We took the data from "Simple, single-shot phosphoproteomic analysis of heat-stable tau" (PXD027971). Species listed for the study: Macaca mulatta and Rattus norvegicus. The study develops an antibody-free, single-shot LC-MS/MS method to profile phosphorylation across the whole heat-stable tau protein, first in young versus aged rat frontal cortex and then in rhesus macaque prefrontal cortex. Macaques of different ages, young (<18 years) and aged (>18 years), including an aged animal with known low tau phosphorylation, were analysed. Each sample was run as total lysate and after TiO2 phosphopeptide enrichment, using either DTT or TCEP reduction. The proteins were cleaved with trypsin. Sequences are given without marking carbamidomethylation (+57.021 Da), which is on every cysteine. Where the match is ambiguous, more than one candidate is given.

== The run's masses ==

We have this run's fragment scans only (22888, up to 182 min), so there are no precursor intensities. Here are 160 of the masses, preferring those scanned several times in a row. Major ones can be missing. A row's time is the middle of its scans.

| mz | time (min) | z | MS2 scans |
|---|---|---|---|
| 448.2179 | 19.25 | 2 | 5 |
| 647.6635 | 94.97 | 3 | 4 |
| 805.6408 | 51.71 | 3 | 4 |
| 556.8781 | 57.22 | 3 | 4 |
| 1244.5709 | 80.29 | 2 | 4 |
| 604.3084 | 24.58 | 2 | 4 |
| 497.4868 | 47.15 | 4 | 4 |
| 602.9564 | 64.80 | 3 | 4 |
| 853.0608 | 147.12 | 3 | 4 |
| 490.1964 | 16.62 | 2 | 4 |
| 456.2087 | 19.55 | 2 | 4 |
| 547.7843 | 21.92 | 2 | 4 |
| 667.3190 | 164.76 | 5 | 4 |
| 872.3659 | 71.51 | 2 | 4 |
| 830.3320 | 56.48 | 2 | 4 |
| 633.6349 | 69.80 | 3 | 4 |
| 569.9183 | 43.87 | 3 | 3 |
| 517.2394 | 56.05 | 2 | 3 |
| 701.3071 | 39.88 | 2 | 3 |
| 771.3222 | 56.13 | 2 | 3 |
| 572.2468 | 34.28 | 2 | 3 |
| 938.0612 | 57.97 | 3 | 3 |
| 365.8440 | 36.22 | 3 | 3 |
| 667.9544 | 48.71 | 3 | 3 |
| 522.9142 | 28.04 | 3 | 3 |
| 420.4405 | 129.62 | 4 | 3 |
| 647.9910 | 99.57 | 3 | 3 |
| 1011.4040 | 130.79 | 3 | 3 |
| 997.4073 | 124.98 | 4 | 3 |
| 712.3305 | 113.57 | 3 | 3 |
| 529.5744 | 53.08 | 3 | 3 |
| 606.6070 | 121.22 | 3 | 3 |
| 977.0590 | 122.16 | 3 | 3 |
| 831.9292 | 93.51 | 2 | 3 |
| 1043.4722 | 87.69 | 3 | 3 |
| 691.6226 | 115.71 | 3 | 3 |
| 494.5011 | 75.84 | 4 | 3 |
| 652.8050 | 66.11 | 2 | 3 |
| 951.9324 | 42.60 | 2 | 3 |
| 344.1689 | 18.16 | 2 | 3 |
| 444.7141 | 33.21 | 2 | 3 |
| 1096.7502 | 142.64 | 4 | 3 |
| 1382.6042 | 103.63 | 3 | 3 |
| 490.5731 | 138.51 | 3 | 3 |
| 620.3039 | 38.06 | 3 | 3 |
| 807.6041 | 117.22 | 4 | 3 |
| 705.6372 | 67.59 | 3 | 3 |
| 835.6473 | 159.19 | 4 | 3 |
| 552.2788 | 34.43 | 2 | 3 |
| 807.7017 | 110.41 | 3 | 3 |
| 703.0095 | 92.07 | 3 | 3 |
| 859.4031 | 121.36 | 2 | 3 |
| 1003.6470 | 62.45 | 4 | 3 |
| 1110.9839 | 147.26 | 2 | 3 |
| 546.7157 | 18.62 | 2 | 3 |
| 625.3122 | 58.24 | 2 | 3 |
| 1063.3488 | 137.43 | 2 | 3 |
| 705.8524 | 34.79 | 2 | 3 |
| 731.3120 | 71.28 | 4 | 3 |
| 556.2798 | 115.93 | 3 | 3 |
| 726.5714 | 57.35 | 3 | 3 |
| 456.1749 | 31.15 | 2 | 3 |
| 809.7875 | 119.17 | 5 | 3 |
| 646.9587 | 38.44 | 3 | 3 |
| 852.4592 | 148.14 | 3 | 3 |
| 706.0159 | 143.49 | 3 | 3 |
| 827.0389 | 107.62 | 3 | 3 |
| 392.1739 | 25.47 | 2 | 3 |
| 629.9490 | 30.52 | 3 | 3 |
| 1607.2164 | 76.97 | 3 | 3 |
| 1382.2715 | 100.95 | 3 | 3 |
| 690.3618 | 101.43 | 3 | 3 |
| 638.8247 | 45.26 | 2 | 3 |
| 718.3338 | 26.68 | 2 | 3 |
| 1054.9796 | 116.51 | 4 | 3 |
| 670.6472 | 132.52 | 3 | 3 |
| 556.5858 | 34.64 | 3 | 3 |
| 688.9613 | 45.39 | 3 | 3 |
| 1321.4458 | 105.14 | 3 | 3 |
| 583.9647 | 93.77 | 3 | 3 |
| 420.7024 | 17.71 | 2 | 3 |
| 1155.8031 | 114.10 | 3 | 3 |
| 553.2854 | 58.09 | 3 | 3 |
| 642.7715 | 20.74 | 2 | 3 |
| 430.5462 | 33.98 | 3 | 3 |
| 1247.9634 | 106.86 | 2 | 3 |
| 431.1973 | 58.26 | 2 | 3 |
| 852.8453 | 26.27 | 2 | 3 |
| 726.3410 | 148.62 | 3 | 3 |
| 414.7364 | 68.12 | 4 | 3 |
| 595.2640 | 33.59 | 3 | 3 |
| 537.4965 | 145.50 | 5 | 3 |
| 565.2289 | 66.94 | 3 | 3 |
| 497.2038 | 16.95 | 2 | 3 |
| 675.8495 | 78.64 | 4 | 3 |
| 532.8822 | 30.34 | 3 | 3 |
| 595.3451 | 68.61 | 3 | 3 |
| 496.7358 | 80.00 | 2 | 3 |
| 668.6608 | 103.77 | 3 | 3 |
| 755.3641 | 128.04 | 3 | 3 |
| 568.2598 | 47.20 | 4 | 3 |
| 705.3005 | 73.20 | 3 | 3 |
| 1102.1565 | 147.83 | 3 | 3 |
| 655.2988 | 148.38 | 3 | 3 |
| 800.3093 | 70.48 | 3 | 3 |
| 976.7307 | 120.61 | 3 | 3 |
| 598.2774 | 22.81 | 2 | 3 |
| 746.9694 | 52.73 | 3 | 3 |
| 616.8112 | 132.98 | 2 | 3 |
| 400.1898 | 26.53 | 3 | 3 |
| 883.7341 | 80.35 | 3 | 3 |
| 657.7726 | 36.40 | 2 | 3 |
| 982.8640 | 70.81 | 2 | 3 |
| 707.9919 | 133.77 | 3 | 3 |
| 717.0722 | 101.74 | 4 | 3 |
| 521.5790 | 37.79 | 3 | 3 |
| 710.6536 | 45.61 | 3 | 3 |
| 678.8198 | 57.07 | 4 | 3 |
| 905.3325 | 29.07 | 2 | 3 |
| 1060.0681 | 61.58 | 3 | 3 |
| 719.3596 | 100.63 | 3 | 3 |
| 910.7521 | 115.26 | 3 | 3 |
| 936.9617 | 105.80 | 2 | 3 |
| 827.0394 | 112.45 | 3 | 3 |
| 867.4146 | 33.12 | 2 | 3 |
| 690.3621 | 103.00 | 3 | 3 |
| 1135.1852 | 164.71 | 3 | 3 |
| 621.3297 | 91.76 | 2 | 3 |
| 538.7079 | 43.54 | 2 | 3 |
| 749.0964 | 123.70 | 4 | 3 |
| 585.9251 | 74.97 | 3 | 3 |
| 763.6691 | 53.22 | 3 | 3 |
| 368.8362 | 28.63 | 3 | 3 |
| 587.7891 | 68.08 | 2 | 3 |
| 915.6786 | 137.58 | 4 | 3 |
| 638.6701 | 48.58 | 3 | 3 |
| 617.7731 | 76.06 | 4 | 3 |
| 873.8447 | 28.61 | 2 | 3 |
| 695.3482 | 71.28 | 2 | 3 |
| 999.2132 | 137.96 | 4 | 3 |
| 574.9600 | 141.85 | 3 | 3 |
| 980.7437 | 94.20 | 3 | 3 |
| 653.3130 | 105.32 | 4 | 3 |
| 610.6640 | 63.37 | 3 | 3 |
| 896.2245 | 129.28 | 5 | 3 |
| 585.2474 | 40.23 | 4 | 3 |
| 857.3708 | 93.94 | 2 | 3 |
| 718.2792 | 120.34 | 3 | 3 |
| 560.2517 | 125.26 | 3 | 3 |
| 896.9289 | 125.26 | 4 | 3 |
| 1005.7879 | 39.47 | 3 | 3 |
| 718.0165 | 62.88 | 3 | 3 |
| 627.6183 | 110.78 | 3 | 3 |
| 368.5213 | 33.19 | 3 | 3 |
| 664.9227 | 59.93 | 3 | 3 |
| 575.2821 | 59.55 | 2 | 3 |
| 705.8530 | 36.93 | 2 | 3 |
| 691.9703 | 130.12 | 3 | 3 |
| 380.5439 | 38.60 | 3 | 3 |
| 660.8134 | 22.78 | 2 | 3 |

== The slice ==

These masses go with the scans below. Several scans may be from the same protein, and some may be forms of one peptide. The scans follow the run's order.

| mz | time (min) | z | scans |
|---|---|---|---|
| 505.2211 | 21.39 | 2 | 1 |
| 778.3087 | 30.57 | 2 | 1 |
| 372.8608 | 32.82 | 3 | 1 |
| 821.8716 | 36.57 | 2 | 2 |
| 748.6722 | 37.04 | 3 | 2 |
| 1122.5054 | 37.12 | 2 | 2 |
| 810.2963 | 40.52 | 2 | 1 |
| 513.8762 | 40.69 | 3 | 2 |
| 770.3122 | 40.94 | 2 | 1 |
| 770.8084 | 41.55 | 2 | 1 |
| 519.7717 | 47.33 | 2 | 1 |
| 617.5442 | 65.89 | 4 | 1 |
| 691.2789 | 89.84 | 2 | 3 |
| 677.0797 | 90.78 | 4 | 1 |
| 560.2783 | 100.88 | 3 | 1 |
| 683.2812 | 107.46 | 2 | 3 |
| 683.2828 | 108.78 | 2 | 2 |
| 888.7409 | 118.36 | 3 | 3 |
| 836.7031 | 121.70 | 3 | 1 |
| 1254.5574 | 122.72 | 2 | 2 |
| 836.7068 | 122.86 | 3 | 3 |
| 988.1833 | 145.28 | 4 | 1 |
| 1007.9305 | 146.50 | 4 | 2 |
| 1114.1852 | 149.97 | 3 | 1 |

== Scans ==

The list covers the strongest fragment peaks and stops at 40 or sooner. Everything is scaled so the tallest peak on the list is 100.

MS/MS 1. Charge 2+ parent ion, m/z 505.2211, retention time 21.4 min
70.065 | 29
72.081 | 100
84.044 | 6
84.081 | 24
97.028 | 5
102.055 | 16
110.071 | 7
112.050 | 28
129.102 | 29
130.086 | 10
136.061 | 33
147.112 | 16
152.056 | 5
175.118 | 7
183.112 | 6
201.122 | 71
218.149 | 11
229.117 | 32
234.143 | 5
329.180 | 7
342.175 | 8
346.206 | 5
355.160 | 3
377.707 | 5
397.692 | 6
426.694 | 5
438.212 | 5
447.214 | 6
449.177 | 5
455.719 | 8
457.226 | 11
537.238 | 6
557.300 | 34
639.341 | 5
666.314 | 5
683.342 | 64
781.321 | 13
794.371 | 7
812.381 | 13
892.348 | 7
Matches: {"VEGS[Phospho]PNQAK": 0.99}
Source protein: Ribosome-binding protein 1 (Rrbp1, F1M853, Rattus norvegicus)
Ions assigned: 70.065 (imm P), 72.081 (imm V), 84.044 (imm E-18), 84.081 (imm K-17), 102.055 (imm E), 129.102 (y1-18), 130.086 (y1-17), 147.112 (y1), 201.122 (a2), 218.149 (y2), 229.117 (b2), 329.180 (y3-17), 342.175 (y7-98^2+), 346.206 (y3), 355.160 (b4-98), 557.300 (y5), 683.342 (y7-98), 781.321 (y7), 812.381 (y8-98), 892.348 (y8-18)

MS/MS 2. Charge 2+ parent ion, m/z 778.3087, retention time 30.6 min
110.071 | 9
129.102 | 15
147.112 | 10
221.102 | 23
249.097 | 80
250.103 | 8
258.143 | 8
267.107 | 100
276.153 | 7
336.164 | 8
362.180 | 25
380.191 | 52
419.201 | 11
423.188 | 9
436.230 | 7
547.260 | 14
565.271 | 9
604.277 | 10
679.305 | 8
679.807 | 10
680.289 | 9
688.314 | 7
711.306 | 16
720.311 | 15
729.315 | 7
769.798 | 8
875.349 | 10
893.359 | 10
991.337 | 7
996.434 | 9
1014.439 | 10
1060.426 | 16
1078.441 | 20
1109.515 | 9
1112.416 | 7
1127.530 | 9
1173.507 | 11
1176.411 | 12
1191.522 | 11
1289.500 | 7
Matches: {"EHLGQGSS[Phospho]QEM[Oxidation]EK": 0.50, "EHLGQGS[Phospho]SQEM[Oxidation]EK": 0.45}
The doubt is over which residue is modified.
Source protein: Secretogranin-2 (Scg2, P10362, Rattus norvegicus)
Ions assigned (first sequence): 110.071 (imm H), 129.102 (y1-18), 147.112 (y1), 249.097 (b2-18), 258.143 (y2-18), 267.107 (b2), 276.153 (y2), 362.180 (b3-18), 380.191 (b3), 419.201 (b4-18), 423.188 (y3), 436.230 (int(HLGQ)), 547.260 (b5-18), 565.271 (b5), 604.277 (b6-18), 680.289 (y5), 729.315 (parent-98^2+), 769.798 (parent-17^2+), 893.359 (y8-98), 991.337 (y8), 1078.441 (y10-98), 1112.416 (y10-64), 1176.411 (y10), 1191.522 (y11-98), 1289.500 (y11)

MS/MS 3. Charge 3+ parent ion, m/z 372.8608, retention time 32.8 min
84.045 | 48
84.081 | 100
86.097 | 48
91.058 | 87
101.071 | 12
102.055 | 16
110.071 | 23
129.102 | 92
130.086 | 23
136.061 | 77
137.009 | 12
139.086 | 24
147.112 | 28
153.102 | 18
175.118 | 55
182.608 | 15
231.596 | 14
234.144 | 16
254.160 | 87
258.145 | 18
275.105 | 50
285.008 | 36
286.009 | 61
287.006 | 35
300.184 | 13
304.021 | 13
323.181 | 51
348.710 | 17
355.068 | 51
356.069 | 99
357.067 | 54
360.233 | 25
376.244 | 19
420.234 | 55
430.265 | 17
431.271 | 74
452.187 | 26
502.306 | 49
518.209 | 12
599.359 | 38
Matches: {"RPS[Phospho]PPAAGKR": 0.99}
Source protein: La ribonucleoprotein 4B (Larp4b, A0A8I6AUI4, Rattus norvegicus)
Ions assigned: 84.081 (imm K-17), 175.118 (y1), 254.160 (b2), 300.184 (y6^2+), 323.181 (b3-98), 348.710 (y7^2+), 360.233 (y3), 420.234 (b4-98), 431.271 (y4), 502.306 (y5), 518.209 (b4), 599.359 (y6)

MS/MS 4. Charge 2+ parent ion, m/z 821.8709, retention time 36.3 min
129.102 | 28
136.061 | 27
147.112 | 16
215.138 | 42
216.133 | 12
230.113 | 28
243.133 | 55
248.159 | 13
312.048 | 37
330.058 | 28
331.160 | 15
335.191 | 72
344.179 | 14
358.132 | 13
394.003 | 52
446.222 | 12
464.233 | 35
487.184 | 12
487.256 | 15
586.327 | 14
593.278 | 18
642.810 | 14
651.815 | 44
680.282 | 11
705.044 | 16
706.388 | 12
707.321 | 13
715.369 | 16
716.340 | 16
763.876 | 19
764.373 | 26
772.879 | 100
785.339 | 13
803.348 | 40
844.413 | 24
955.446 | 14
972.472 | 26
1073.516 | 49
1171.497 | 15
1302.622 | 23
Matches: {"IETQTQEEVRDS[Phospho]K": 0.99}
Source protein: Secretogranin-2 (Scg2, P10362, Rattus norvegicus)
Ions assigned: 129.102 (y1-18), 147.112 (y1), 215.138 (a2), 216.133 (y2-98), 230.113 (int(TQ)), 243.133 (b2), 331.160 (y3-98), 344.179 (b3), 487.256 (y4-98), 586.327 (y5-98), 651.815 (y11-98^2+), 715.369 (y6-98), 716.340 (y12-98^2+), 772.879 (parent-98^2+), 844.413 (y7-98), 972.472 (y8-98), 1073.516 (y9-98), 1171.497 (y9), 1302.622 (y11-98)

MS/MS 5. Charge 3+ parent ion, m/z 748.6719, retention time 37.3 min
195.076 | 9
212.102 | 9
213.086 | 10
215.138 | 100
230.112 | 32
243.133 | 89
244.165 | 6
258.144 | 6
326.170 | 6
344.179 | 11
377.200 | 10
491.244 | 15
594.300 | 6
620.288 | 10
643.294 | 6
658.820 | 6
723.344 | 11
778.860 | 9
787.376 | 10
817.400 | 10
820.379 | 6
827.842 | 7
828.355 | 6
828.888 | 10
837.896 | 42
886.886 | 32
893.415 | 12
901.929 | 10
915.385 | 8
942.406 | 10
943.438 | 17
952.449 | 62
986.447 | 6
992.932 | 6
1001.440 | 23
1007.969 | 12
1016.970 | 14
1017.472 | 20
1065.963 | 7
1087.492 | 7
Matches: {"IETQTQEEVRDS[Phospho]KENTEK": 0.99}
Source protein: Secretogranin-2 (Scg2, P10362, Rattus norvegicus)
Ions assigned: 212.102 (int(TQ-18)), 215.138 (a2), 230.112 (int(TQ)), 243.133 (b2), 258.144 (y2-18), 326.170 (b3-18), 344.179 (b3), 377.200 (y3), 491.244 (y4), 594.300 (y10-98^2+), 620.288 (y5), 643.294 (y10^2+), 658.820 (y11-98^2+), 723.344 (y12-98^2+), 787.376 (y13-98^2+), 817.400 (y7-98), 827.842 (y13-17^2+), 837.896 (y14-98^2+), 886.886 (y14^2+), 901.929 (y15-98^2+), 915.385 (y7), 942.406 (b8-17), 952.449 (y16-98^2+), 992.932 (y16-17^2+), 1001.440 (y16^2+), 1016.970 (y17-98^2+), 1017.472 (y17-98^2+ isotope), 1065.963 (y17^2+)

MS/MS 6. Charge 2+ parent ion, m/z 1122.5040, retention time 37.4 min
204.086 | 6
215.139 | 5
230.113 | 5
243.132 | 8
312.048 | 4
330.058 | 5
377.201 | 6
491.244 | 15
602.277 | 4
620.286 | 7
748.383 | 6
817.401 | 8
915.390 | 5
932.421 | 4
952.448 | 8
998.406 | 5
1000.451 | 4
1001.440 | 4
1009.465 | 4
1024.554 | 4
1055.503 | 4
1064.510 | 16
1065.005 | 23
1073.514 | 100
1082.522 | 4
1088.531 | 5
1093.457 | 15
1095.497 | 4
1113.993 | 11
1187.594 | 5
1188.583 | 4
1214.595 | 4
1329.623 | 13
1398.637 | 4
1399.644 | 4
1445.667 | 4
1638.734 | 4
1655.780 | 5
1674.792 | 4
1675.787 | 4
The same neutral mass as scan 5, in a different charge state and at about the same time. Shared peaks include that scan's b2, y3, y4, y5, y7 and y16^2+.
Matches: {"IETQTQEEVRDS[Phospho]KENTEK": 0.99}
Source protein: Secretogranin-2 (Scg2, P10362, Rattus norvegicus)
Ions assigned: 215.139 (a2), 230.113 (int(TQ)), 243.132 (b2), 377.201 (y3), 491.244 (y4), 602.277 (y5-18), 620.286 (y5), 748.383 (y6), 817.401 (y7-98), 915.390 (y7), 932.421 (y8-98), 952.448 (y16-98^2+), 1000.451 (b17-98^2+), 1001.440 (y16^2+), 1073.514 (parent-98^2+), 1088.531 (y9-98), 1113.993 (parent-17^2+), 1187.594 (y10-98), 1214.595 (b10), 1329.623 (b11), 1398.637 (b12-98), 1399.644 (b12-98 isotope), 1445.667 (y12-98), 1655.780 (b14-98), 1674.792 (y14-98), 1675.787 (y14-98 isotope)

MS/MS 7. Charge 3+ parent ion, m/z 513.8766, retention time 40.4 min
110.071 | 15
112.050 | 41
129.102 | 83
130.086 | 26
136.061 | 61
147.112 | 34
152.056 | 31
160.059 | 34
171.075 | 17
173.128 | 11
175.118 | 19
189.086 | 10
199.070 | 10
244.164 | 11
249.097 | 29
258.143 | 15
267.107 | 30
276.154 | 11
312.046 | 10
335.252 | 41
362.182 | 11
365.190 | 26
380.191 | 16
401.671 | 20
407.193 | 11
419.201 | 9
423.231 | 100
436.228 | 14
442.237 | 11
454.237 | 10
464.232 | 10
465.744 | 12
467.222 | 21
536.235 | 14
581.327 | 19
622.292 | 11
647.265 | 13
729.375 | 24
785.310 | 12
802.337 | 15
Matches: {"EHLGQGS[Phospho]SQEMEK": 0.60, "EHLGQGSS[Phospho]QEMEK": 0.35}
The doubt is over which residue is modified.
Source protein: Secretogranin-2 (Scg2, P10362, Rattus norvegicus)
Ions assigned (first sequence): 110.071 (imm H), 129.102 (y1-18), 130.086 (y1-17), 147.112 (y1), 249.097 (b2-18), 258.143 (y2-18), 267.107 (b2), 276.154 (y2), 362.182 (b3-18), 380.191 (b3), 407.193 (y3), 419.201 (b4-18), 436.228 (int(HLGQ)), 536.235 (y4), 622.292 (b6), 647.265 (y5-17)

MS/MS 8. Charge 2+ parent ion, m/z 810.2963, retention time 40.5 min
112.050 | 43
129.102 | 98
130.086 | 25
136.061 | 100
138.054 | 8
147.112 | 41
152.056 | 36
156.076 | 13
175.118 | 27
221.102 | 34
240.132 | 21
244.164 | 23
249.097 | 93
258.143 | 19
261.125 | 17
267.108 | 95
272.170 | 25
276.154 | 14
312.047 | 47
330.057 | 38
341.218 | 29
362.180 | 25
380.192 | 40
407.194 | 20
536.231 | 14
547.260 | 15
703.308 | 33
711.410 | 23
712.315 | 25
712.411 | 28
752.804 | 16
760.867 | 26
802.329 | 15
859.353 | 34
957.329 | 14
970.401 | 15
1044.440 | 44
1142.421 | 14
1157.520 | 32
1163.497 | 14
Matches: {"EHLGQGS[Phospho]S[Phospho]QEMEK": 0.99}
Source protein: Secretogranin-2 (Scg2, P10362, Rattus norvegicus)
Ions assigned: 129.102 (y1-18), 130.086 (y1-17), 147.112 (y1), 249.097 (b2-18), 258.143 (y2-18), 267.108 (b2), 276.154 (y2), 362.180 (b3-18), 380.192 (b3), 407.194 (y3), 536.231 (y4), 547.260 (b5-18), 957.329 (y8-98), 1142.421 (y10-98)

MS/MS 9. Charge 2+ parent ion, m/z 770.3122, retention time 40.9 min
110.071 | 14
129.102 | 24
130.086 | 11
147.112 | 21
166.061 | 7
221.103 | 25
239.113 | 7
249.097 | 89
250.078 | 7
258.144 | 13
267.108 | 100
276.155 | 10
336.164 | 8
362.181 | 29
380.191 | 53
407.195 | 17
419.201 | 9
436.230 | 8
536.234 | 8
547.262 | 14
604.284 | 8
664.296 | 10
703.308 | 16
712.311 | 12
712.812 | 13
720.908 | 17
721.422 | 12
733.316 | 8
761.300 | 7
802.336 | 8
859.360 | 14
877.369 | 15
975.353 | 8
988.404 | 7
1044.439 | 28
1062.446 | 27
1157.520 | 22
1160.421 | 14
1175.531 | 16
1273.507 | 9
Against scan 8, this peptide measures about 79.97 Da lighter. The peaks in common include that scan's b2, b3, y1, y2, y3 and y4.
Matches: {"EHLGQGSS[Phospho]QEMEK": 0.85, "EHLGQGS[Phospho]SQEMEK": 0.15}
The doubt is over which residue is modified.
Source protein: Secretogranin-2 (Scg2, P10362, Rattus norvegicus)
Ions assigned (first sequence): 110.071 (imm H), 129.102 (y1-18), 130.086 (y1-17), 147.112 (y1), 239.113 (a2), 249.097 (b2-18), 258.144 (y2-18), 267.108 (b2), 276.155 (y2), 362.181 (b3-18), 380.191 (b3), 407.195 (y3), 419.201 (b4-18), 436.230 (int(HLGQ)), 536.234 (y4), 547.262 (b5-18), 604.284 (b6-18), 664.296 (y5), 733.316 (y6-98), 761.300 (parent-18^2+), 877.369 (y8-98), 975.353 (y8), 1062.446 (y10-98), 1160.421 (y10), 1175.531 (y11-98), 1273.507 (y11)

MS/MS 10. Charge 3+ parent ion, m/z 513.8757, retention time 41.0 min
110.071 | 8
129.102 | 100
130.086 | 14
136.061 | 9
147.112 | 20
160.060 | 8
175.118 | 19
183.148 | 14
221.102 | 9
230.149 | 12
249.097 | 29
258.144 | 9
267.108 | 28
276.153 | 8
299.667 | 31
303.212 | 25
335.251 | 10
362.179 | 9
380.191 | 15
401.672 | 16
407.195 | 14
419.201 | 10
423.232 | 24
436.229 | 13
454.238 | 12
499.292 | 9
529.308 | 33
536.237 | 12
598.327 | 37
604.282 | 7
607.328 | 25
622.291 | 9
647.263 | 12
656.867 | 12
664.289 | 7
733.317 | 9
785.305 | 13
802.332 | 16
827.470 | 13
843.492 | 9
Same neutral mass as scan 9, in a different charge state and at about the same time. Shared peaks include that scan's b2, b3, y1, y2, y3, y4 and y5.
Matches: {"EHLGQGSS[Phospho]QEMEK": 0.60, "EHLGQGS[Phospho]SQEMEK": 0.35}
The doubt is over which residue is modified.
Source protein: Secretogranin-2 (Scg2, P10362, Rattus norvegicus)
Ions assigned (first sequence): 110.071 (imm H), 129.102 (y1-18), 130.086 (y1-17), 147.112 (y1), 249.097 (b2-18), 258.144 (y2-18), 267.108 (b2), 276.153 (y2), 362.179 (b3-18), 380.191 (b3), 407.195 (y3), 419.201 (b4-18), 436.229 (int(HLGQ)), 536.237 (y4), 604.282 (b6-18), 622.291 (b6), 647.263 (y5-17), 664.289 (y5), 733.317 (y6-98)

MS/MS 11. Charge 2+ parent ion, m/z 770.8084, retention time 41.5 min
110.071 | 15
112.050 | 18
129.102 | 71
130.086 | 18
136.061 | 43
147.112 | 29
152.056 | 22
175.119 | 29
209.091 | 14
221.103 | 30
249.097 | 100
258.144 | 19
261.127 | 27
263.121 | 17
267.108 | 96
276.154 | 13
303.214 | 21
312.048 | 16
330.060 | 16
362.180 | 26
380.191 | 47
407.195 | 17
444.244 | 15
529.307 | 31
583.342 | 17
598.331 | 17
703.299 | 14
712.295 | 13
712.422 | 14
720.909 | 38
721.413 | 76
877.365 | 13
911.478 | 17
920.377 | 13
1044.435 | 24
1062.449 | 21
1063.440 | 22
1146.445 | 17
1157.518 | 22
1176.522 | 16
Matches: {"EHLGQGSS[Phospho]QEMEK with an M+1 precursor": 0.50, "EHLGQGS[Phospho]SQEMEK with an M+1 precursor": 0.45}
The doubt is over which residue is modified.
Source protein: Secretogranin-2 (Scg2, P10362, Rattus norvegicus)
Ions assigned (first sequence): 110.071 (imm H), 129.102 (y1-18), 130.086 (y1-17), 147.112 (y1), 249.097 (b2-18), 258.144 (y2-18), 267.108 (b2), 276.154 (y2), 362.180 (b3-18), 380.191 (b3), 407.195 (y3), 877.365 (y8-98), 1062.449 (y10-98)

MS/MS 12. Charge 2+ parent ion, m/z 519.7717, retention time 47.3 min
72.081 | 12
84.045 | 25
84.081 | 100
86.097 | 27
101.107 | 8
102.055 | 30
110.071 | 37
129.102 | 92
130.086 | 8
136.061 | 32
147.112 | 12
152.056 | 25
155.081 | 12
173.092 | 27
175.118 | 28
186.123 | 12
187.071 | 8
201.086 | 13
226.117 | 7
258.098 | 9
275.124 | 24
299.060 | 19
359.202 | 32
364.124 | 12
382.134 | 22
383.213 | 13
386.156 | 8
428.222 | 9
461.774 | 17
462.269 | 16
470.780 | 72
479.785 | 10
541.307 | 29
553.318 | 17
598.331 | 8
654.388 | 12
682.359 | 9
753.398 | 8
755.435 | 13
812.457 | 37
Matches: {"KGTIIS[Phospho]PSR": 0.98}
Source protein: non-specific serine/threonine protein kinase (Ttbk1, A0A8I5ZQS3, Rattus norvegicus)
Ions assigned: 84.081 (imm K-17), 86.097 (imm L/I), 101.107 (a1), 175.118 (y1), 186.123 (b2), 359.202 (y3), 428.222 (y4-98), 470.780 (parent-98^2+), 541.307 (y5-98), 654.388 (y6-98), 755.435 (y7-98), 812.457 (y8-98)

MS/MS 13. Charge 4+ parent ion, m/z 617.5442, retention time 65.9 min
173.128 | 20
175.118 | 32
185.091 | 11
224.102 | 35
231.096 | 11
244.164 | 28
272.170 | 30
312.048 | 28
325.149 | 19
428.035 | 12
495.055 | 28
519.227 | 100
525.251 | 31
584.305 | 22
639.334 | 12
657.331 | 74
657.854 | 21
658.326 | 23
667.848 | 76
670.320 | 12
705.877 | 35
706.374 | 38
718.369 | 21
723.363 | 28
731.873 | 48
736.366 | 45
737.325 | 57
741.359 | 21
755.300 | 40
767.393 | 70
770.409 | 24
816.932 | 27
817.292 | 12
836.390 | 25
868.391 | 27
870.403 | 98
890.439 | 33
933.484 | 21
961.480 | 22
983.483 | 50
Matches: {"SPGT[Phospho]PSPMVAQGTQTPHRPSTPR": 0.35, "S[Phospho]PGTPSPMVAQGTQTPHRPSTPR": 0.30, "SPGTPS[Phospho]PMVAQGTQTPHRPSTPR": 0.25}
The doubt is over which residue is modified.
Source protein: RCG25274, isoform CRA_a (Bsn, A6I338, Rattus norvegicus)
Ions assigned (first sequence): 175.118 (y1), 185.091 (b2), 224.102 (b3-18), 272.170 (y2), 325.149 (b4-98), 639.334 (y11^2+), 667.848 (y12^2+), 723.363 (y13-17^2+), 731.873 (y13^2+), 737.325 (b8-98), 767.393 (y14^2+), 816.932 (y15^2+), 817.292 (b8-18), 836.390 (b9-98)

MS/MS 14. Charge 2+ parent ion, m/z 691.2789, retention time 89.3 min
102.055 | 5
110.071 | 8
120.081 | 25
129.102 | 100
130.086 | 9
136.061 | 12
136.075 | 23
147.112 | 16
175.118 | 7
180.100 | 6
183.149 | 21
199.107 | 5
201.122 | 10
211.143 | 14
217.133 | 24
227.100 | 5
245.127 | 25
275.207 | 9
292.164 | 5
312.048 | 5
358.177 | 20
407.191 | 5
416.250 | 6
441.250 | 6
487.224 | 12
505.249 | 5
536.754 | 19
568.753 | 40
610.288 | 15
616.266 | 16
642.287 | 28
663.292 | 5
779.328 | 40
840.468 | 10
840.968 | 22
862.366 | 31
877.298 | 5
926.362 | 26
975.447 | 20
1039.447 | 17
Matches: {"FPLM[Oxidation]YEENS[Phospho]R": 0.99}
Source protein: Secretogranin-2 (Scg2, P10362, Rattus norvegicus)
Ions assigned: 102.055 (imm E), 120.081 (imm F), 136.075 (imm Y), 175.118 (y1), 183.149 (int(PL-28)), 211.143 (int(PL)), 217.133 (a2), 245.127 (b2), 358.177 (y3-98), 441.250 (b4-64), 487.224 (y4-98), 505.249 (b4), 568.753 (y9-98^2+), 616.266 (y5-98), 642.287 (parent-98^2+), 779.328 (b6-18), 877.298 (y6), 926.362 (y7-98), 1039.447 (y8-98)

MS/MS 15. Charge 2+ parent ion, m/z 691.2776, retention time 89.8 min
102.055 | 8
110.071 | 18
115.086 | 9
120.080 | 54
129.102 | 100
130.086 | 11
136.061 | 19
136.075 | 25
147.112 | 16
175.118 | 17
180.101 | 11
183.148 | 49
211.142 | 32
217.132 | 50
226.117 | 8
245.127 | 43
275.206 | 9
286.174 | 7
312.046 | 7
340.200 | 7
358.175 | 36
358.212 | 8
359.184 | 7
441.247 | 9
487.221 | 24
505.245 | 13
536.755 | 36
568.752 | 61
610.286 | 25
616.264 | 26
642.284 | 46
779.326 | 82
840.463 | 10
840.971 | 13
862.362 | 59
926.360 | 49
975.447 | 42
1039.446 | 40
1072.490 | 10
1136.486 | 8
Same precursor as scan 14. Shared peaks include that scan's b2, b4 and y1.
Matches: {"FPLM[Oxidation]YEENS[Phospho]R": 0.98}
Source protein: Secretogranin-2 (Scg2, P10362, Rattus norvegicus)
Ions assigned: 102.055 (imm E), 120.080 (imm F), 136.075 (imm Y), 175.118 (y1), 183.148 (int(PL-28)), 211.142 (int(PL)), 217.132 (a2), 245.127 (b2), 340.200 (b3-18), 358.212 (b3), 441.247 (b4-64), 487.221 (y4-98), 505.245 (b4), 568.752 (y9-98^2+), 616.264 (y5-98), 642.284 (parent-98^2+), 779.326 (y6-98), 926.360 (y7-98), 1039.446 (y8-98), 1136.486 (y9-98)

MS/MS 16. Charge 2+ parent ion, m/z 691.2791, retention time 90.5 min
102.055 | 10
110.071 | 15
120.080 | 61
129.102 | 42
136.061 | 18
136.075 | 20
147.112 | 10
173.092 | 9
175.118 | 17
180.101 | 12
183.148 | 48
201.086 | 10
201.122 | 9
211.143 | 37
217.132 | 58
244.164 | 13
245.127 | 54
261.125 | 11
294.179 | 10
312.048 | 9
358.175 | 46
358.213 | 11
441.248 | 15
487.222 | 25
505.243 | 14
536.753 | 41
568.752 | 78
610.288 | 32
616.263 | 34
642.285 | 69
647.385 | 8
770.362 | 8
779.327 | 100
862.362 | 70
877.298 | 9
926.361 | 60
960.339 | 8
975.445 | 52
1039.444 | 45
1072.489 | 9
Same precursor as scan 14. The peaks in common include scan 14's b2, b4, y1 and y6.
Matches: {"FPLM[Oxidation]YEENS[Phospho]R": 0.99}
Source protein: Secretogranin-2 (Scg2, P10362, Rattus norvegicus)
Ions assigned: 102.055 (imm E), 120.080 (imm F), 136.075 (imm Y), 175.118 (y1), 183.148 (int(PL-28)), 211.143 (int(PL)), 217.132 (a2), 245.127 (b2), 261.125 (int(LM[Oxidation])), 358.175 (y3-98), 358.213 (b3), 441.248 (b4-64), 487.222 (y4-98), 505.243 (b4), 568.752 (y9-98^2+), 616.263 (y5-98), 642.285 (parent-98^2+), 779.327 (y6-98), 877.298 (y6), 926.361 (y7-98), 960.339 (y7-64), 1039.444 (y8-98)

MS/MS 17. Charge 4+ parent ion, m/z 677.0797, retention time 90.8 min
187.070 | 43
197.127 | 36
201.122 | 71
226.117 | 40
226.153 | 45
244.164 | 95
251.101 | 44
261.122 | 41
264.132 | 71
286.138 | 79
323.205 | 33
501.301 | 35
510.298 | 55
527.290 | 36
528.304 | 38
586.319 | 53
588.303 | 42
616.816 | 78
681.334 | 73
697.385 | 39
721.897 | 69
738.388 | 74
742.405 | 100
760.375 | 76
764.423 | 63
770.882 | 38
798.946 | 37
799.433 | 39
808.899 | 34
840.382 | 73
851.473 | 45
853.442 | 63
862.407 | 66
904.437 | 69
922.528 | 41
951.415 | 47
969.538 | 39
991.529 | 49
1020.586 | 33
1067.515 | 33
Matches: {"AADRLPNLAS[Phospho]PSAEGPPRPCPGAAPR": 0.90}
Source protein: Target of myb1 homolog (Chicken) (Tom1, Q5XI21, Rattus norvegicus)
Ions assigned: 226.117 (int(PGA)), 527.290 (b5), 588.303 (y11^2+), 616.816 (y12^2+), 681.334 (y13^2+), 738.388 (b7), 760.375 (y15^2+), 808.899 (y16^2+), 851.473 (b8), 922.528 (b9), 991.529 (b10-98)

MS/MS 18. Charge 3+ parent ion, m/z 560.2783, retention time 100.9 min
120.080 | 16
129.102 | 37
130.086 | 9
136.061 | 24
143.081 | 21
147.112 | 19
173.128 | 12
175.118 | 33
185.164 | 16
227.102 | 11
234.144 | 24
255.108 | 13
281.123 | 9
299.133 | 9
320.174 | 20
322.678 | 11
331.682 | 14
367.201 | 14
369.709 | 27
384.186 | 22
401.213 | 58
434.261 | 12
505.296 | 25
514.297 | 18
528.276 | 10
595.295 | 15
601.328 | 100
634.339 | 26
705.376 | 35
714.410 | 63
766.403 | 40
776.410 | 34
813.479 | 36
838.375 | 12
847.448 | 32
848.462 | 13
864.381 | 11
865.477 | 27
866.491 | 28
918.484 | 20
Matches: {"S[Phospho]TQLLHAAAAEASLSK with an M+1 precursor": 0.55, "ST[Phospho]QLLHAAAAEASLSK with an M+1 precursor": 0.45}
The doubt is over which residue is modified.
Source protein: AP2-associated protein kinase 1 (Aak1, P0C1X8, Rattus norvegicus)
Ions assigned (first sequence): 129.102 (y1-18), 130.086 (y1-17), 147.112 (y1), 234.144 (y2), 299.133 (b3-98), 331.682 (b6-98^2+), 367.201 (b7-98^2+), 434.261 (y4), 505.296 (y5), 528.276 (y11^2+), 634.339 (y6), 705.376 (y7), 776.410 (y8), 847.448 (y9), 918.484 (y10)

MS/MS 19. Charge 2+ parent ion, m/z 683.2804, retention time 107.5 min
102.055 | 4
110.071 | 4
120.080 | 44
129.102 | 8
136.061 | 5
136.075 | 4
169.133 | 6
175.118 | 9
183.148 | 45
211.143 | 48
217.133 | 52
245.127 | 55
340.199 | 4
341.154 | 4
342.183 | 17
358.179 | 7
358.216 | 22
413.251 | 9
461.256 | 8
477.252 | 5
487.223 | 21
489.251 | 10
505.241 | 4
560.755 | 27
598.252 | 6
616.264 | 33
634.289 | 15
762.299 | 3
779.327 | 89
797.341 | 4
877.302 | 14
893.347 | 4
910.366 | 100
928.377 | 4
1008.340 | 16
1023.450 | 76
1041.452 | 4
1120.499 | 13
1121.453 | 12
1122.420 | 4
Relative to scan 15, the neutral mass is about 15.99 Da lighter. The peaks in common include scan 15's b2, b3 and y1. Shifted by that mass: scan 15's b4 to 489.251.
Matches: {"FPLMYEENS[Phospho]R": 0.99}
Source protein: Secretogranin-2 (Scg2, P10362, Rattus norvegicus)
Ions assigned: 102.055 (imm E), 120.080 (imm F), 136.075 (imm Y), 175.118 (y1), 183.148 (int(PL-28)), 211.143 (int(PL)), 217.133 (a2), 245.127 (b2), 340.199 (b3-18), 342.183 (int(PLM)), 358.179 (y3-98), 358.216 (b3), 461.256 (a4), 487.223 (y4-98), 489.251 (b4), 560.755 (y9-98^2+), 616.264 (y5-98), 634.289 (parent-98^2+), 779.327 (y6-98), 877.302 (y6), 910.366 (y7-98), 1008.340 (y7), 1023.450 (y8-98), 1120.499 (y9-98)

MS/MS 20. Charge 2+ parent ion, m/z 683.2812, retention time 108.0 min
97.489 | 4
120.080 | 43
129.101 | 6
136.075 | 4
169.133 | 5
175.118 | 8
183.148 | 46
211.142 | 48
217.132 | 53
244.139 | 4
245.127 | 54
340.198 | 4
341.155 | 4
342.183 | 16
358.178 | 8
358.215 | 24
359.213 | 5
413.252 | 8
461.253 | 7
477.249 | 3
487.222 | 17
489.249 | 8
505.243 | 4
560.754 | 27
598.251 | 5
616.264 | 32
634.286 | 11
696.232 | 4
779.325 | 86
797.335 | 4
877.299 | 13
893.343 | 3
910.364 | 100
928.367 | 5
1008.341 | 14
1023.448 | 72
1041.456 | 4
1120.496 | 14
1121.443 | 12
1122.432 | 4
The same precursor as scan 19. Recurring here: that scan's b2, b4, y1, y6 and y7.
Matches: {"FPLMYEENS[Phospho]R": 0.99}
Source protein: Secretogranin-2 (Scg2, P10362, Rattus norvegicus)
Ions assigned: 120.080 (imm F), 136.075 (imm Y), 175.118 (y1), 183.148 (int(PL-28)), 211.142 (int(PL)), 217.132 (a2), 244.139 (y2-98), 245.127 (b2), 340.198 (b3-18), 342.183 (int(PLM)), 358.178 (y3-98), 461.253 (a4), 487.222 (y4-98), 489.249 (b4), 505.243 (int(PLMY)), 560.754 (y9-98^2+), 616.264 (y5-98), 634.286 (parent-98^2+), 696.232 (y5-18), 779.325 (y6-98), 877.299 (y6), 910.364 (y7-98), 1008.341 (y7), 1023.448 (y8-98), 1120.496 (y9-98)

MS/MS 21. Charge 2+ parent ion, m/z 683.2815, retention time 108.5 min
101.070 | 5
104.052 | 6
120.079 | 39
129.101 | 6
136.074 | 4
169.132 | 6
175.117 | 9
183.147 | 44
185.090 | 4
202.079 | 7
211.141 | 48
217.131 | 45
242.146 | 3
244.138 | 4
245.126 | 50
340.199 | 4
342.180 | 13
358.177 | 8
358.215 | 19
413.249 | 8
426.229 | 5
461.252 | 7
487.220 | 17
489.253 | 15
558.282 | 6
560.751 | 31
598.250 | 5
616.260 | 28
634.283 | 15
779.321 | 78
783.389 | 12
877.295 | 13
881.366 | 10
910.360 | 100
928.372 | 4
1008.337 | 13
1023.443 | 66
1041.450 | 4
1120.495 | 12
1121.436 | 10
The same precursor as scan 20. The peaks in common include that scan's b2, b4, y1, y6 and y7.
Matches: {"FPLMYEENS[Phospho]R": 0.99}
Source protein: Secretogranin-2 (Scg2, P10362, Rattus norvegicus)
Ions assigned: 104.052 (imm M), 120.079 (imm F), 136.074 (imm Y), 175.117 (y1), 183.147 (int(PL-28)), 211.141 (int(PL)), 217.131 (a2), 244.138 (y2-98), 245.126 (b2), 340.199 (b3-18), 342.180 (int(PLM)), 358.177 (y3-98), 358.215 (b3), 461.252 (a4), 487.220 (y4-98), 489.253 (b4), 560.751 (y9-98^2+), 616.260 (y5-98), 634.283 (parent-98^2+), 779.321 (y6-98), 877.295 (y6), 910.360 (y7-98), 1008.337 (y7), 1023.443 (y8-98), 1120.495 (y9-98), 1121.436 (y8)

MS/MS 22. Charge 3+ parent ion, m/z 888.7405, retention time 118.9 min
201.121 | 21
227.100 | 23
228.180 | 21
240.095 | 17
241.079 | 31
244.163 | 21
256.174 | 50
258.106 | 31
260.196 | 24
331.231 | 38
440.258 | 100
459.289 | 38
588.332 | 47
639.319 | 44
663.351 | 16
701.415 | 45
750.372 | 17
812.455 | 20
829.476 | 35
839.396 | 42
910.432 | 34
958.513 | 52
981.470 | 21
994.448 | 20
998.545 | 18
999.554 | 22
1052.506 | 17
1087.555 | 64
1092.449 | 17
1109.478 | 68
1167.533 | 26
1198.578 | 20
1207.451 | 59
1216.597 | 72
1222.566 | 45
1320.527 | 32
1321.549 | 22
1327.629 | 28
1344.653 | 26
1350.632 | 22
Matches: {"RVPSPGS[Phospho]SEDDLQEEEQLEQAIK": 0.55, "RVPSPGSS[Phospho]EDDLQEEEQLEQAIK": 0.40}
The doubt is over which residue is modified.
Source protein: Secretogranin-2 (Scg2, P10362, Rattus norvegicus)
Ions assigned (first sequence): 228.180 (a2), 240.095 (int(QE-18)), 256.174 (b2), 258.106 (int(QE)), 260.196 (y2), 331.231 (y3), 440.258 (b4), 459.289 (y4), 588.332 (y5), 663.351 (b7-98), 701.415 (y6), 812.455 (y7-17), 829.476 (y7), 958.513 (y8), 994.448 (b10-98), 1087.555 (y9), 1109.478 (b11-98), 1198.578 (y10-18), 1207.451 (b11), 1216.597 (y10), 1222.566 (b12-98), 1320.527 (b12), 1327.629 (y11-17), 1344.653 (y11), 1350.632 (b13-98)

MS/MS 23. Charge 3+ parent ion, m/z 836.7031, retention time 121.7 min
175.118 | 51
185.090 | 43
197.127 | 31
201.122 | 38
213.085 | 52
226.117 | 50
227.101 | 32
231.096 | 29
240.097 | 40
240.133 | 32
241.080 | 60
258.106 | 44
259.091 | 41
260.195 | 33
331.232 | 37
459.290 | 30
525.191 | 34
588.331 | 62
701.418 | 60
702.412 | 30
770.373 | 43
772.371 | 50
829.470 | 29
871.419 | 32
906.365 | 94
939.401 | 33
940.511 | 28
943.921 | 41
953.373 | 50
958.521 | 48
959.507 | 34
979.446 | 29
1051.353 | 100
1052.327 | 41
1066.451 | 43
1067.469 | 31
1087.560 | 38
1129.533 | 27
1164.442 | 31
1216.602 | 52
Matches: {"VPS[Phospho]PGSSEDDLQEEEQLEQAIK": 0.65, "VPSPGSS[Phospho]EDDLQEEEQLEQAIK": 0.20, "VPSPGS[Phospho]SEDDLQEEEQLEQAIK": 0.15}
The doubt is over which residue is modified.
Source protein: Secretogranin-2 (Scg2, P10362, Rattus norvegicus)
Ions assigned (first sequence): 197.127 (b2), 231.096 (int(EE-28)), 240.097 (int(QE-18)), 241.080 (int(EE-18)), 258.106 (int(QE)), 259.091 (int(EE)), 260.195 (y2), 331.232 (y3), 459.290 (y4), 588.331 (y5), 701.418 (y6), 829.470 (y7), 940.511 (y8-18), 943.921 (y16-17^2+), 953.373 (b10-98), 958.521 (y8), 1051.353 (b10), 1066.451 (b11-98), 1087.560 (y9), 1164.442 (b11), 1216.602 (y10)

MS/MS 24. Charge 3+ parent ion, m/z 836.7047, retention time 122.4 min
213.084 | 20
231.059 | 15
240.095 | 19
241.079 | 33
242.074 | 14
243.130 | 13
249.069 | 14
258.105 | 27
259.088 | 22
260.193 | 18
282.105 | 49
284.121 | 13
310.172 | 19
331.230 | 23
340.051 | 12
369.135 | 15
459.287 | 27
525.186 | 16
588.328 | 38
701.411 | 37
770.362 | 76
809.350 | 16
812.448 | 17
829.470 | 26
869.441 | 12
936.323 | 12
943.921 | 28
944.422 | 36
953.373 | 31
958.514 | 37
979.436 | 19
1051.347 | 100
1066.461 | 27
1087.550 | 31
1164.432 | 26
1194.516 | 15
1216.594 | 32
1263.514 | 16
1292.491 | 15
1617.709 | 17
Matches: {"VPS[Phospho]PGSSEDDLQEEEQLEQAIK": 0.65, "VPSPGSS[Phospho]EDDLQEEEQLEQAIK": 0.20, "VPSPGS[Phospho]SEDDLQEEEQLEQAIK": 0.15}
The doubt is over which residue is modified.
Source protein: Secretogranin-2 (Scg2, P10362, Rattus norvegicus)
Ions assigned (first sequence): 231.059 (int(DD)), 240.095 (int(QE-18)), 241.079 (int(EE-18)), 243.130 (int(LE)), 258.105 (int(QE)), 259.088 (int(EE)), 260.193 (y2), 331.230 (y3), 459.287 (y4), 588.328 (y5), 701.411 (y6), 812.448 (y7-17), 829.470 (y7), 936.323 (b9), 943.921 (y16-17^2+), 944.422 (y16-17^2+ isotope), 953.373 (b10-98), 958.514 (y8), 1051.347 (b10), 1066.461 (b11-98), 1087.550 (y9), 1164.432 (b11), 1194.516 (b12-98), 1216.594 (y10), 1292.491 (b12)

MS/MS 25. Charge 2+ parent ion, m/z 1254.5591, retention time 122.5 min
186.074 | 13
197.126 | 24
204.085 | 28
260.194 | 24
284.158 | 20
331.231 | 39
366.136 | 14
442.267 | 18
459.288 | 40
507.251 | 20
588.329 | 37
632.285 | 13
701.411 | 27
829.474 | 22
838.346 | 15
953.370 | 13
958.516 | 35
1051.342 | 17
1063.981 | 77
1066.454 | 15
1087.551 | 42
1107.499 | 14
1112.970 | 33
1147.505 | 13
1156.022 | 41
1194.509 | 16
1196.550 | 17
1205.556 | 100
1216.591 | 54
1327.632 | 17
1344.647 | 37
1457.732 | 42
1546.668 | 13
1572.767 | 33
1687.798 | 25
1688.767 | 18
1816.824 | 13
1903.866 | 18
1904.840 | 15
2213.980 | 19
Matches: {"VPSPGS[Phospho]SEDDLQEEEQLEQAIK": 0.90, "VPSPGSS[Phospho]EDDLQEEEQLEQAIK": 0.05}
The doubt is over which residue is modified.
Source protein: Secretogranin-2 (Scg2, P10362, Rattus norvegicus)
Ions assigned (first sequence): 197.126 (b2), 260.194 (y2), 284.158 (b3), 331.231 (y3), 442.267 (y4-17), 459.288 (y4), 507.251 (b6-98), 588.329 (y5), 701.411 (y6), 829.474 (y7), 838.346 (b9-98), 953.370 (b10-98), 958.516 (y8), 1051.342 (b10), 1063.981 (y19-98^2+), 1066.454 (b11-98), 1087.551 (y9), 1107.499 (y20-98^2+), 1112.970 (y19^2+), 1156.022 (y21-98^2+), 1194.509 (b12-98), 1205.556 (parent-98^2+), 1216.591 (y10), 1327.632 (y11-17), 1344.647 (y11), 1457.732 (y12), 1572.767 (y13), 1687.798 (y14), 1816.824 (y15), 1903.866 (y16), 2213.980 (y20-98)

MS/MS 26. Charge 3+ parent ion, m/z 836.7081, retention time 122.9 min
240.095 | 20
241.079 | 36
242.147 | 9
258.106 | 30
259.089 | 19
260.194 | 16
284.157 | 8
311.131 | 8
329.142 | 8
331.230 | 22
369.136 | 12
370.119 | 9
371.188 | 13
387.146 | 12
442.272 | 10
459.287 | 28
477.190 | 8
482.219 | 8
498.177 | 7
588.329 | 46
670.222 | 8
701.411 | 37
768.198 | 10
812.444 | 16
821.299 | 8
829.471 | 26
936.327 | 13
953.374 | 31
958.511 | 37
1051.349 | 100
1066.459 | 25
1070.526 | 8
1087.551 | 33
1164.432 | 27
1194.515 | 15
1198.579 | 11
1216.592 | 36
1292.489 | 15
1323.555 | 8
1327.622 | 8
Matches: {"VPSPGS[Phospho]SEDDLQEEEQLEQAIK": 0.40, "VPSPGSS[Phospho]EDDLQEEEQLEQAIK": 0.30, "VPS[Phospho]PGSSEDDLQEEEQLEQAIK": 0.25}
The doubt is over which residue is modified.
Source protein: Secretogranin-2 (Scg2, P10362, Rattus norvegicus)
Ions assigned (first sequence): 240.095 (int(QE-18)), 241.079 (int(EE-18)), 242.147 (int(LQ)), 258.106 (int(QE)), 259.089 (int(EE)), 260.194 (y2), 284.157 (b3), 311.131 (int(EQA-18)), 329.142 (int(EQA)), 331.230 (y3), 369.136 (int(QEE-18)), 371.188 (int(LQE)), 387.146 (int(QEE)), 459.287 (y4), 588.329 (y5), 701.411 (y6), 812.444 (y7-17), 821.299 (b8), 829.471 (y7), 936.327 (b9), 953.374 (b10-98), 958.511 (y8), 1051.349 (b10), 1066.459 (b11-98), 1070.526 (y9-17), 1087.551 (y9), 1164.432 (b11), 1194.515 (b12-98), 1198.579 (y10-18), 1216.592 (y10), 1292.489 (b12), 1323.555 (b13-98), 1327.622 (y11-17)

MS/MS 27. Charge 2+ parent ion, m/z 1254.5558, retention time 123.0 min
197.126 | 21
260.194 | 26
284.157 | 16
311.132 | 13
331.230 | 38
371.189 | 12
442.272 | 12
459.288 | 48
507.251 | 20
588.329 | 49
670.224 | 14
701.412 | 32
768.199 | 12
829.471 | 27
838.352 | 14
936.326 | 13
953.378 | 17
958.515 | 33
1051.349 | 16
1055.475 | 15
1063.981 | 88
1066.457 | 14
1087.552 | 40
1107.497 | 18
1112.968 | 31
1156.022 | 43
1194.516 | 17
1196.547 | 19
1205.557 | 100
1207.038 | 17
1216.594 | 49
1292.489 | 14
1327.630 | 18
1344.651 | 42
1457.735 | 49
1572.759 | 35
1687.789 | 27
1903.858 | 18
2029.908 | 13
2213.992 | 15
The same precursor as scan 25. Shared peaks include that scan's y9, y10, y11, y12, y13, y14, y16 and y19^2+.
Matches: {"VPSPGS[Phospho]SEDDLQEEEQLEQAIK": 0.95}
Source protein: Secretogranin-2 (Scg2, P10362, Rattus norvegicus)
Ions assigned: 197.126 (b2), 260.194 (y2), 284.157 (b3), 331.230 (y3), 371.189 (int(LQE)), 459.288 (y4), 507.251 (b6-98), 588.329 (y5), 701.412 (y6), 829.471 (y7), 838.352 (b9-98), 936.326 (b9), 953.378 (b10-98), 958.515 (y8), 1051.349 (b10), 1063.981 (y19-98^2+), 1066.457 (b11-98), 1087.552 (y9), 1107.497 (y20-98^2+), 1112.968 (y19^2+), 1156.022 (y21-98^2+), 1194.516 (b12-98), 1205.557 (parent-98^2+), 1216.594 (y10), 1292.489 (b12), 1327.630 (y11-17), 1344.651 (y11), 1457.735 (y12), 1572.759 (y13), 1687.789 (y14), 1903.858 (y16), 2029.908 (y18-98), 2213.992 (y20-98)

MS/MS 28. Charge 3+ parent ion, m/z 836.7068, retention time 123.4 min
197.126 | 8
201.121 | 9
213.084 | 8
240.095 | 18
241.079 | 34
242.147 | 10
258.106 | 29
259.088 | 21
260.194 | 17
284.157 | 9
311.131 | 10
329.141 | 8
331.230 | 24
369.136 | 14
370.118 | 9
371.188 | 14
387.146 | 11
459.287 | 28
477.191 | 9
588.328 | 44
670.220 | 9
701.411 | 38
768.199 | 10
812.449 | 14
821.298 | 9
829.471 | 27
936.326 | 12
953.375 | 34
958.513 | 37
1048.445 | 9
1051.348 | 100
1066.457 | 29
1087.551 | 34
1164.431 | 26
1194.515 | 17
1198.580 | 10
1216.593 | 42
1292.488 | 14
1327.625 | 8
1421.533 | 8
Matches: {"VPSPGS[Phospho]SEDDLQEEEQLEQAIK": 0.45, "VPSPGSS[Phospho]EDDLQEEEQLEQAIK": 0.35, "VPS[Phospho]PGSSEDDLQEEEQLEQAIK": 0.20}
The doubt is over which residue is modified.
Source protein: Secretogranin-2 (Scg2, P10362, Rattus norvegicus)
Ions assigned (first sequence): 197.126 (b2), 240.095 (int(QE-18)), 241.079 (int(EE-18)), 242.147 (int(LQ)), 258.106 (int(QE)), 259.088 (int(EE)), 260.194 (y2), 284.157 (b3), 311.131 (int(EQA-18)), 329.141 (int(EQA)), 331.230 (y3), 369.136 (int(QEE-18)), 371.188 (int(LQE)), 387.146 (int(QEE)), 459.287 (y4), 588.328 (y5), 701.411 (y6), 812.449 (y7-17), 821.298 (b8), 829.471 (y7), 936.326 (b9), 953.375 (b10-98), 958.513 (y8), 1051.348 (b10), 1066.457 (b11-98), 1087.551 (y9), 1164.431 (b11), 1194.515 (b12-98), 1198.580 (y10-18), 1216.593 (y10), 1292.488 (b12), 1327.625 (y11-17), 1421.533 (b13)

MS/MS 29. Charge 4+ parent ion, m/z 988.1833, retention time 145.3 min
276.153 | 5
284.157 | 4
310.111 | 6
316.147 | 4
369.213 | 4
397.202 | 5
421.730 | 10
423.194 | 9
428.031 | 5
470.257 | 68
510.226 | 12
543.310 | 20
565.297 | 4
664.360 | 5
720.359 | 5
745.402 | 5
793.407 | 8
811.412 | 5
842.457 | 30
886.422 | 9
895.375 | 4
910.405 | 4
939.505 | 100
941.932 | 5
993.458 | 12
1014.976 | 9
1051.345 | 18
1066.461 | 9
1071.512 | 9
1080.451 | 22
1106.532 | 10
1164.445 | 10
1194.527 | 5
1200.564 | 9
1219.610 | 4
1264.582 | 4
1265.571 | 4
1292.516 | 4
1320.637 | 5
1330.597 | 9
Matches: {"VPSPGSS[Phospho]EDDLQEEEQLEQAIKEHLGQGSSQEMEK with an M+1 precursor": 0.30, "VPSPGS[Phospho]SEDDLQEEEQLEQAIKEHLGQGSSQEMEK with an M+1 precursor": 0.30, "VPS[Phospho]PGSSEDDLQEEEQLEQAIKEHLGQGSSQEMEK with an M+1 precursor": 0.20, "VPSPGS[Phospho]SEDDLQEEEQ[Deamidated]LEQAIKEHLGQGSSQEMEK": 0.05}
Source protein: Secretogranin-2 (Scg2, P10362, Rattus norvegicus)
Ions assigned (first sequence): 276.153 (y2), 284.157 (b3), 886.422 (y16^2+), 895.375 (y8), 941.932 (y17-17^2+), 1014.976 (y18^2+), 1051.345 (b10), 1066.461 (b11-98), 1071.512 (y19^2+), 1080.451 (y10), 1164.445 (b11), 1194.527 (b12-98), 1264.582 (y22^2+), 1292.516 (b12), 1330.597 (y12)

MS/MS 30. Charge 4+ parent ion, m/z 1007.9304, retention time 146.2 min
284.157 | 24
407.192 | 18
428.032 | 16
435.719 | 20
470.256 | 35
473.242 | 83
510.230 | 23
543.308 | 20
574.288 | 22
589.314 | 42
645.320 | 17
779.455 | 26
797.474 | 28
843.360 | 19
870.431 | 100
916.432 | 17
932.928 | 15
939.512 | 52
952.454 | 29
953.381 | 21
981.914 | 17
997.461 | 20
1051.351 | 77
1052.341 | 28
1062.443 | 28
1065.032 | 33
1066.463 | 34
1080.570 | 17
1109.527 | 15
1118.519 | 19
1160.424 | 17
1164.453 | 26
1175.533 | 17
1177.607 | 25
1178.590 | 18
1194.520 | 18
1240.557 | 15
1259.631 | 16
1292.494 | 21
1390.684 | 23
Matches: {"VPS[Phospho]PGSSEDDLQEEEQLEQAIKEHLGQGSS[Phospho]QEMEK": 0.15, "VPSPGS[Phospho]SEDDLQEEEQLEQAIKEHLGQGSS[Phospho]QEMEK": 0.10, "VPSPGSS[Phospho]EDDLQEEEQLEQAIKEHLGQGSS[Phospho]QEMEK": 0.10, "VPS[Phospho]PGSSEDDLQEEEQLEQAIKEHLGQGS[Phospho]SQEMEK": 0.10}
The doubt is over which residue is modified.
Source protein: Secretogranin-2 (Scg2, P10362, Rattus norvegicus), if the peptide is right
Ions assigned (first sequence): 407.192 (y3), 953.381 (b10-98), 981.914 (y17-17^2+), 1051.351 (b10), 1062.443 (y10-98), 1066.463 (b11-98), 1160.424 (y10), 1164.453 (b11), 1175.533 (y20^2+), 1194.520 (b12-98), 1292.494 (b12)

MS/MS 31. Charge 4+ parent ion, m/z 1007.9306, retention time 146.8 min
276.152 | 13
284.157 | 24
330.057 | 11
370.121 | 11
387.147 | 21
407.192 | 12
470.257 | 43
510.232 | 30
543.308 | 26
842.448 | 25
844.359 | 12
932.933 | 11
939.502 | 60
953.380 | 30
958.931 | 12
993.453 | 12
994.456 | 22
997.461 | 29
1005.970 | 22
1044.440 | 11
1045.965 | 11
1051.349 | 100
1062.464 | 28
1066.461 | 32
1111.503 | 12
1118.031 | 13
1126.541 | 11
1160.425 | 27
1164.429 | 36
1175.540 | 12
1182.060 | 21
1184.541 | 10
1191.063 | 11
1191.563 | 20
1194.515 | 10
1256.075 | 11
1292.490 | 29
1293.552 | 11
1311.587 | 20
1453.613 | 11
Matches: {"VPSPGS[Phospho]SEDDLQEEEQLEQAIKEHLGQGSS[Phospho]QEMEK": 0.20, "VPSPGSS[Phospho]EDDLQEEEQLEQAIKEHLGQGSS[Phospho]QEMEK": 0.20, "VPSPGS[Phospho]SEDDLQEEEQLEQAIKEHLGQGS[Phospho]SQEMEK": 0.15, "VPSPGSS[Phospho]EDDLQEEEQLEQAIKEHLGQGS[Phospho]SQEMEK": 0.15}
The doubt is over which residue is modified.
Source protein: Secretogranin-2 (Scg2, P10362, Rattus norvegicus), if the peptide is right
Ions assigned (first sequence): 276.152 (y2), 284.157 (b3), 387.147 (int(QEE)), 407.192 (y3), 953.380 (b10-98), 993.453 (y25^3+), 1005.970 (y18-98^2+), 1045.965 (y18-18^2+), 1051.349 (b10), 1066.461 (b11-98), 1111.503 (y19^2+), 1126.541 (y20-98^2+), 1160.425 (y10), 1164.429 (b11), 1175.540 (y20^2+), 1191.063 (y21-98^2+), 1191.563 (y21-98^2+ isotope), 1194.515 (b12-98), 1292.490 (b12)

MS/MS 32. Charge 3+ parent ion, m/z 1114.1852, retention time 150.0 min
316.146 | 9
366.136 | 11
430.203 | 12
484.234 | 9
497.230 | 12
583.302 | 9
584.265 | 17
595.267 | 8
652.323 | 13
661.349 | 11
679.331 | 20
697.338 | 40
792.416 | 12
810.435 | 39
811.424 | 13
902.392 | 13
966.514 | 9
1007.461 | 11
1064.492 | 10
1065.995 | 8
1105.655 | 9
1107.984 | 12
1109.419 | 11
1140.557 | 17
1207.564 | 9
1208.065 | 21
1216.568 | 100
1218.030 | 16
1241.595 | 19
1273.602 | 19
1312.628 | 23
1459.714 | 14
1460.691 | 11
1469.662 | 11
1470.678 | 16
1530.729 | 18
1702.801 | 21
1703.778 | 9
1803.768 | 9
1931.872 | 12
Matches: {"LGGS[Phospho]AESLIPGFQATQGDAFATSSFSAGTAEKR with an M+1 precursor": 0.45, "LGGSAES[Phospho]LIPGFQATQGDAFATSSFSAGTAEKR with an M+1 precursor": 0.40}
The doubt is over which residue is modified.
Source protein: AP2-associated protein kinase 1 (Aak1, P0C1X8, Rattus norvegicus)
Ions assigned (first sequence): 430.203 (int(PGFQ)), 497.230 (b6-98), 584.265 (b7-98), 661.349 (y6), 697.338 (b8-98), 810.435 (b9-98), 966.514 (y9), 1065.995 (y21^2+), 1140.557 (y11), 1207.564 (y24-18^2+), 1208.065 (y24-17^2+), 1216.568 (y24^2+), 1241.595 (y12), 1312.628 (y13), 1459.714 (y14), 1530.729 (y15), 1702.801 (y17), 1931.872 (y19)

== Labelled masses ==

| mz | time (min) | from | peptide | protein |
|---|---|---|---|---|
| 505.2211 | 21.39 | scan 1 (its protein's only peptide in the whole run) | VEGS[Phospho]PNQAK | Rrbp1 (rests on one peptide) |
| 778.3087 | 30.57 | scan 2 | EHLGQGSS[Phospho]QEM[Oxidation]EK (site uncertain) | Scg2 |
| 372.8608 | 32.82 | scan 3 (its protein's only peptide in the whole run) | RPS[Phospho]PPAAGKR | Larp4b (rests on one peptide) |
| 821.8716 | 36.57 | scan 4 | IETQTQEEVRDS[Phospho]K | Scg2 |
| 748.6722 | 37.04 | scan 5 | IETQTQEEVRDS[Phospho]KENTEK | Scg2 |
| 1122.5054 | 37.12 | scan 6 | IETQTQEEVRDS[Phospho]KENTEK | Scg2 |
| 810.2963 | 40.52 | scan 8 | EHLGQGS[Phospho]S[Phospho]QEMEK | Scg2 |
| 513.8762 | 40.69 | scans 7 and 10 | EHLGQGS[Phospho]SQEMEK (site uncertain) | Scg2 |
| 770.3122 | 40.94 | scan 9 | EHLGQGSS[Phospho]QEMEK (site uncertain) | Scg2 |
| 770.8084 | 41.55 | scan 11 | EHLGQGSS[Phospho]QEMEK with an M+1 precursor (site uncertain) | Scg2 |
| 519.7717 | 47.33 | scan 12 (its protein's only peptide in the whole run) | KGTIIS[Phospho]PSR | Ttbk1 (rests on one peptide) |
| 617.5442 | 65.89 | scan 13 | SPGT[Phospho]PSPMVAQGTQTPHRPSTPR (site uncertain) | Bsn |
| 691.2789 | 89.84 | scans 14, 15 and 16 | FPLM[Oxidation]YEENS[Phospho]R | Scg2 |
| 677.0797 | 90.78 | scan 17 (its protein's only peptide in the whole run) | AADRLPNLAS[Phospho]PSAEGPPRPCPGAAPR | Tom1 (rests on one peptide) |
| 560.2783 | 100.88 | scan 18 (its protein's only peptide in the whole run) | S[Phospho]TQLLHAAAAEASLSK with an M+1 precursor (site uncertain) | Aak1 (rests on one peptide) |
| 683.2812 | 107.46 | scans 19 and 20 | FPLMYEENS[Phospho]R | Scg2 |
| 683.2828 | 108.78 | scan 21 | FPLMYEENS[Phospho]R | Scg2 |
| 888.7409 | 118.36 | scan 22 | RVPSPGS[Phospho]SEDDLQEEEQLEQAIK (site uncertain) | Scg2 |
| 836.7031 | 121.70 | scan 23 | VPS[Phospho]PGSSEDDLQEEEQLEQAIK (site uncertain) | Scg2 |
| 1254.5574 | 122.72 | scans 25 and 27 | VPSPGS[Phospho]SEDDLQEEEQLEQAIK | Scg2 |
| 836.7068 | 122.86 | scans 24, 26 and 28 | VPS[Phospho]PGSSEDDLQEEEQLEQAIK (site uncertain) | Scg2 |
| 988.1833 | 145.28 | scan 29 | VPSPGSS[Phospho]EDDLQEEEQLEQAIKEHLGQGSSQEMEK with an M+1 precursor (modification uncertain) | Scg2 |
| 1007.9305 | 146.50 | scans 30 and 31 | VPSPGS[Phospho]SEDDLQEEEQLEQAIKEHLGQGSS[Phospho]QEMEK (only a guess) | Scg2, if the peptide is right |
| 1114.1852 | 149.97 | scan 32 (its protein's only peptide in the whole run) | LGGS[Phospho]AESLIPGFQATQGDAFATSSFSAGTAEKR with an M+1 precursor (site uncertain) | Aak1 (rests on one peptide) |

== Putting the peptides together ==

- Scans 2, 4, 5, 6, 7, 8, 9, 10, 11, 14, 15, 16, 19, 20, 21, 22, 23, 24, 25, 26, 27, 28 and 29: 7 peptides of Secretogranin-2 (Scg2, P10362, Rattus norvegicus). These scans cover residues 168-177, 259-276 and 528-563 of its 619 residues. Scans 30 and 31 may belong here too.
- Scans 18 and 32: 2 peptides of AP2-associated protein kinase 1 (Aak1, P0C1X8, Rattus norvegicus). These scans cover residues 653-668 and 729-761 of its 962 residues.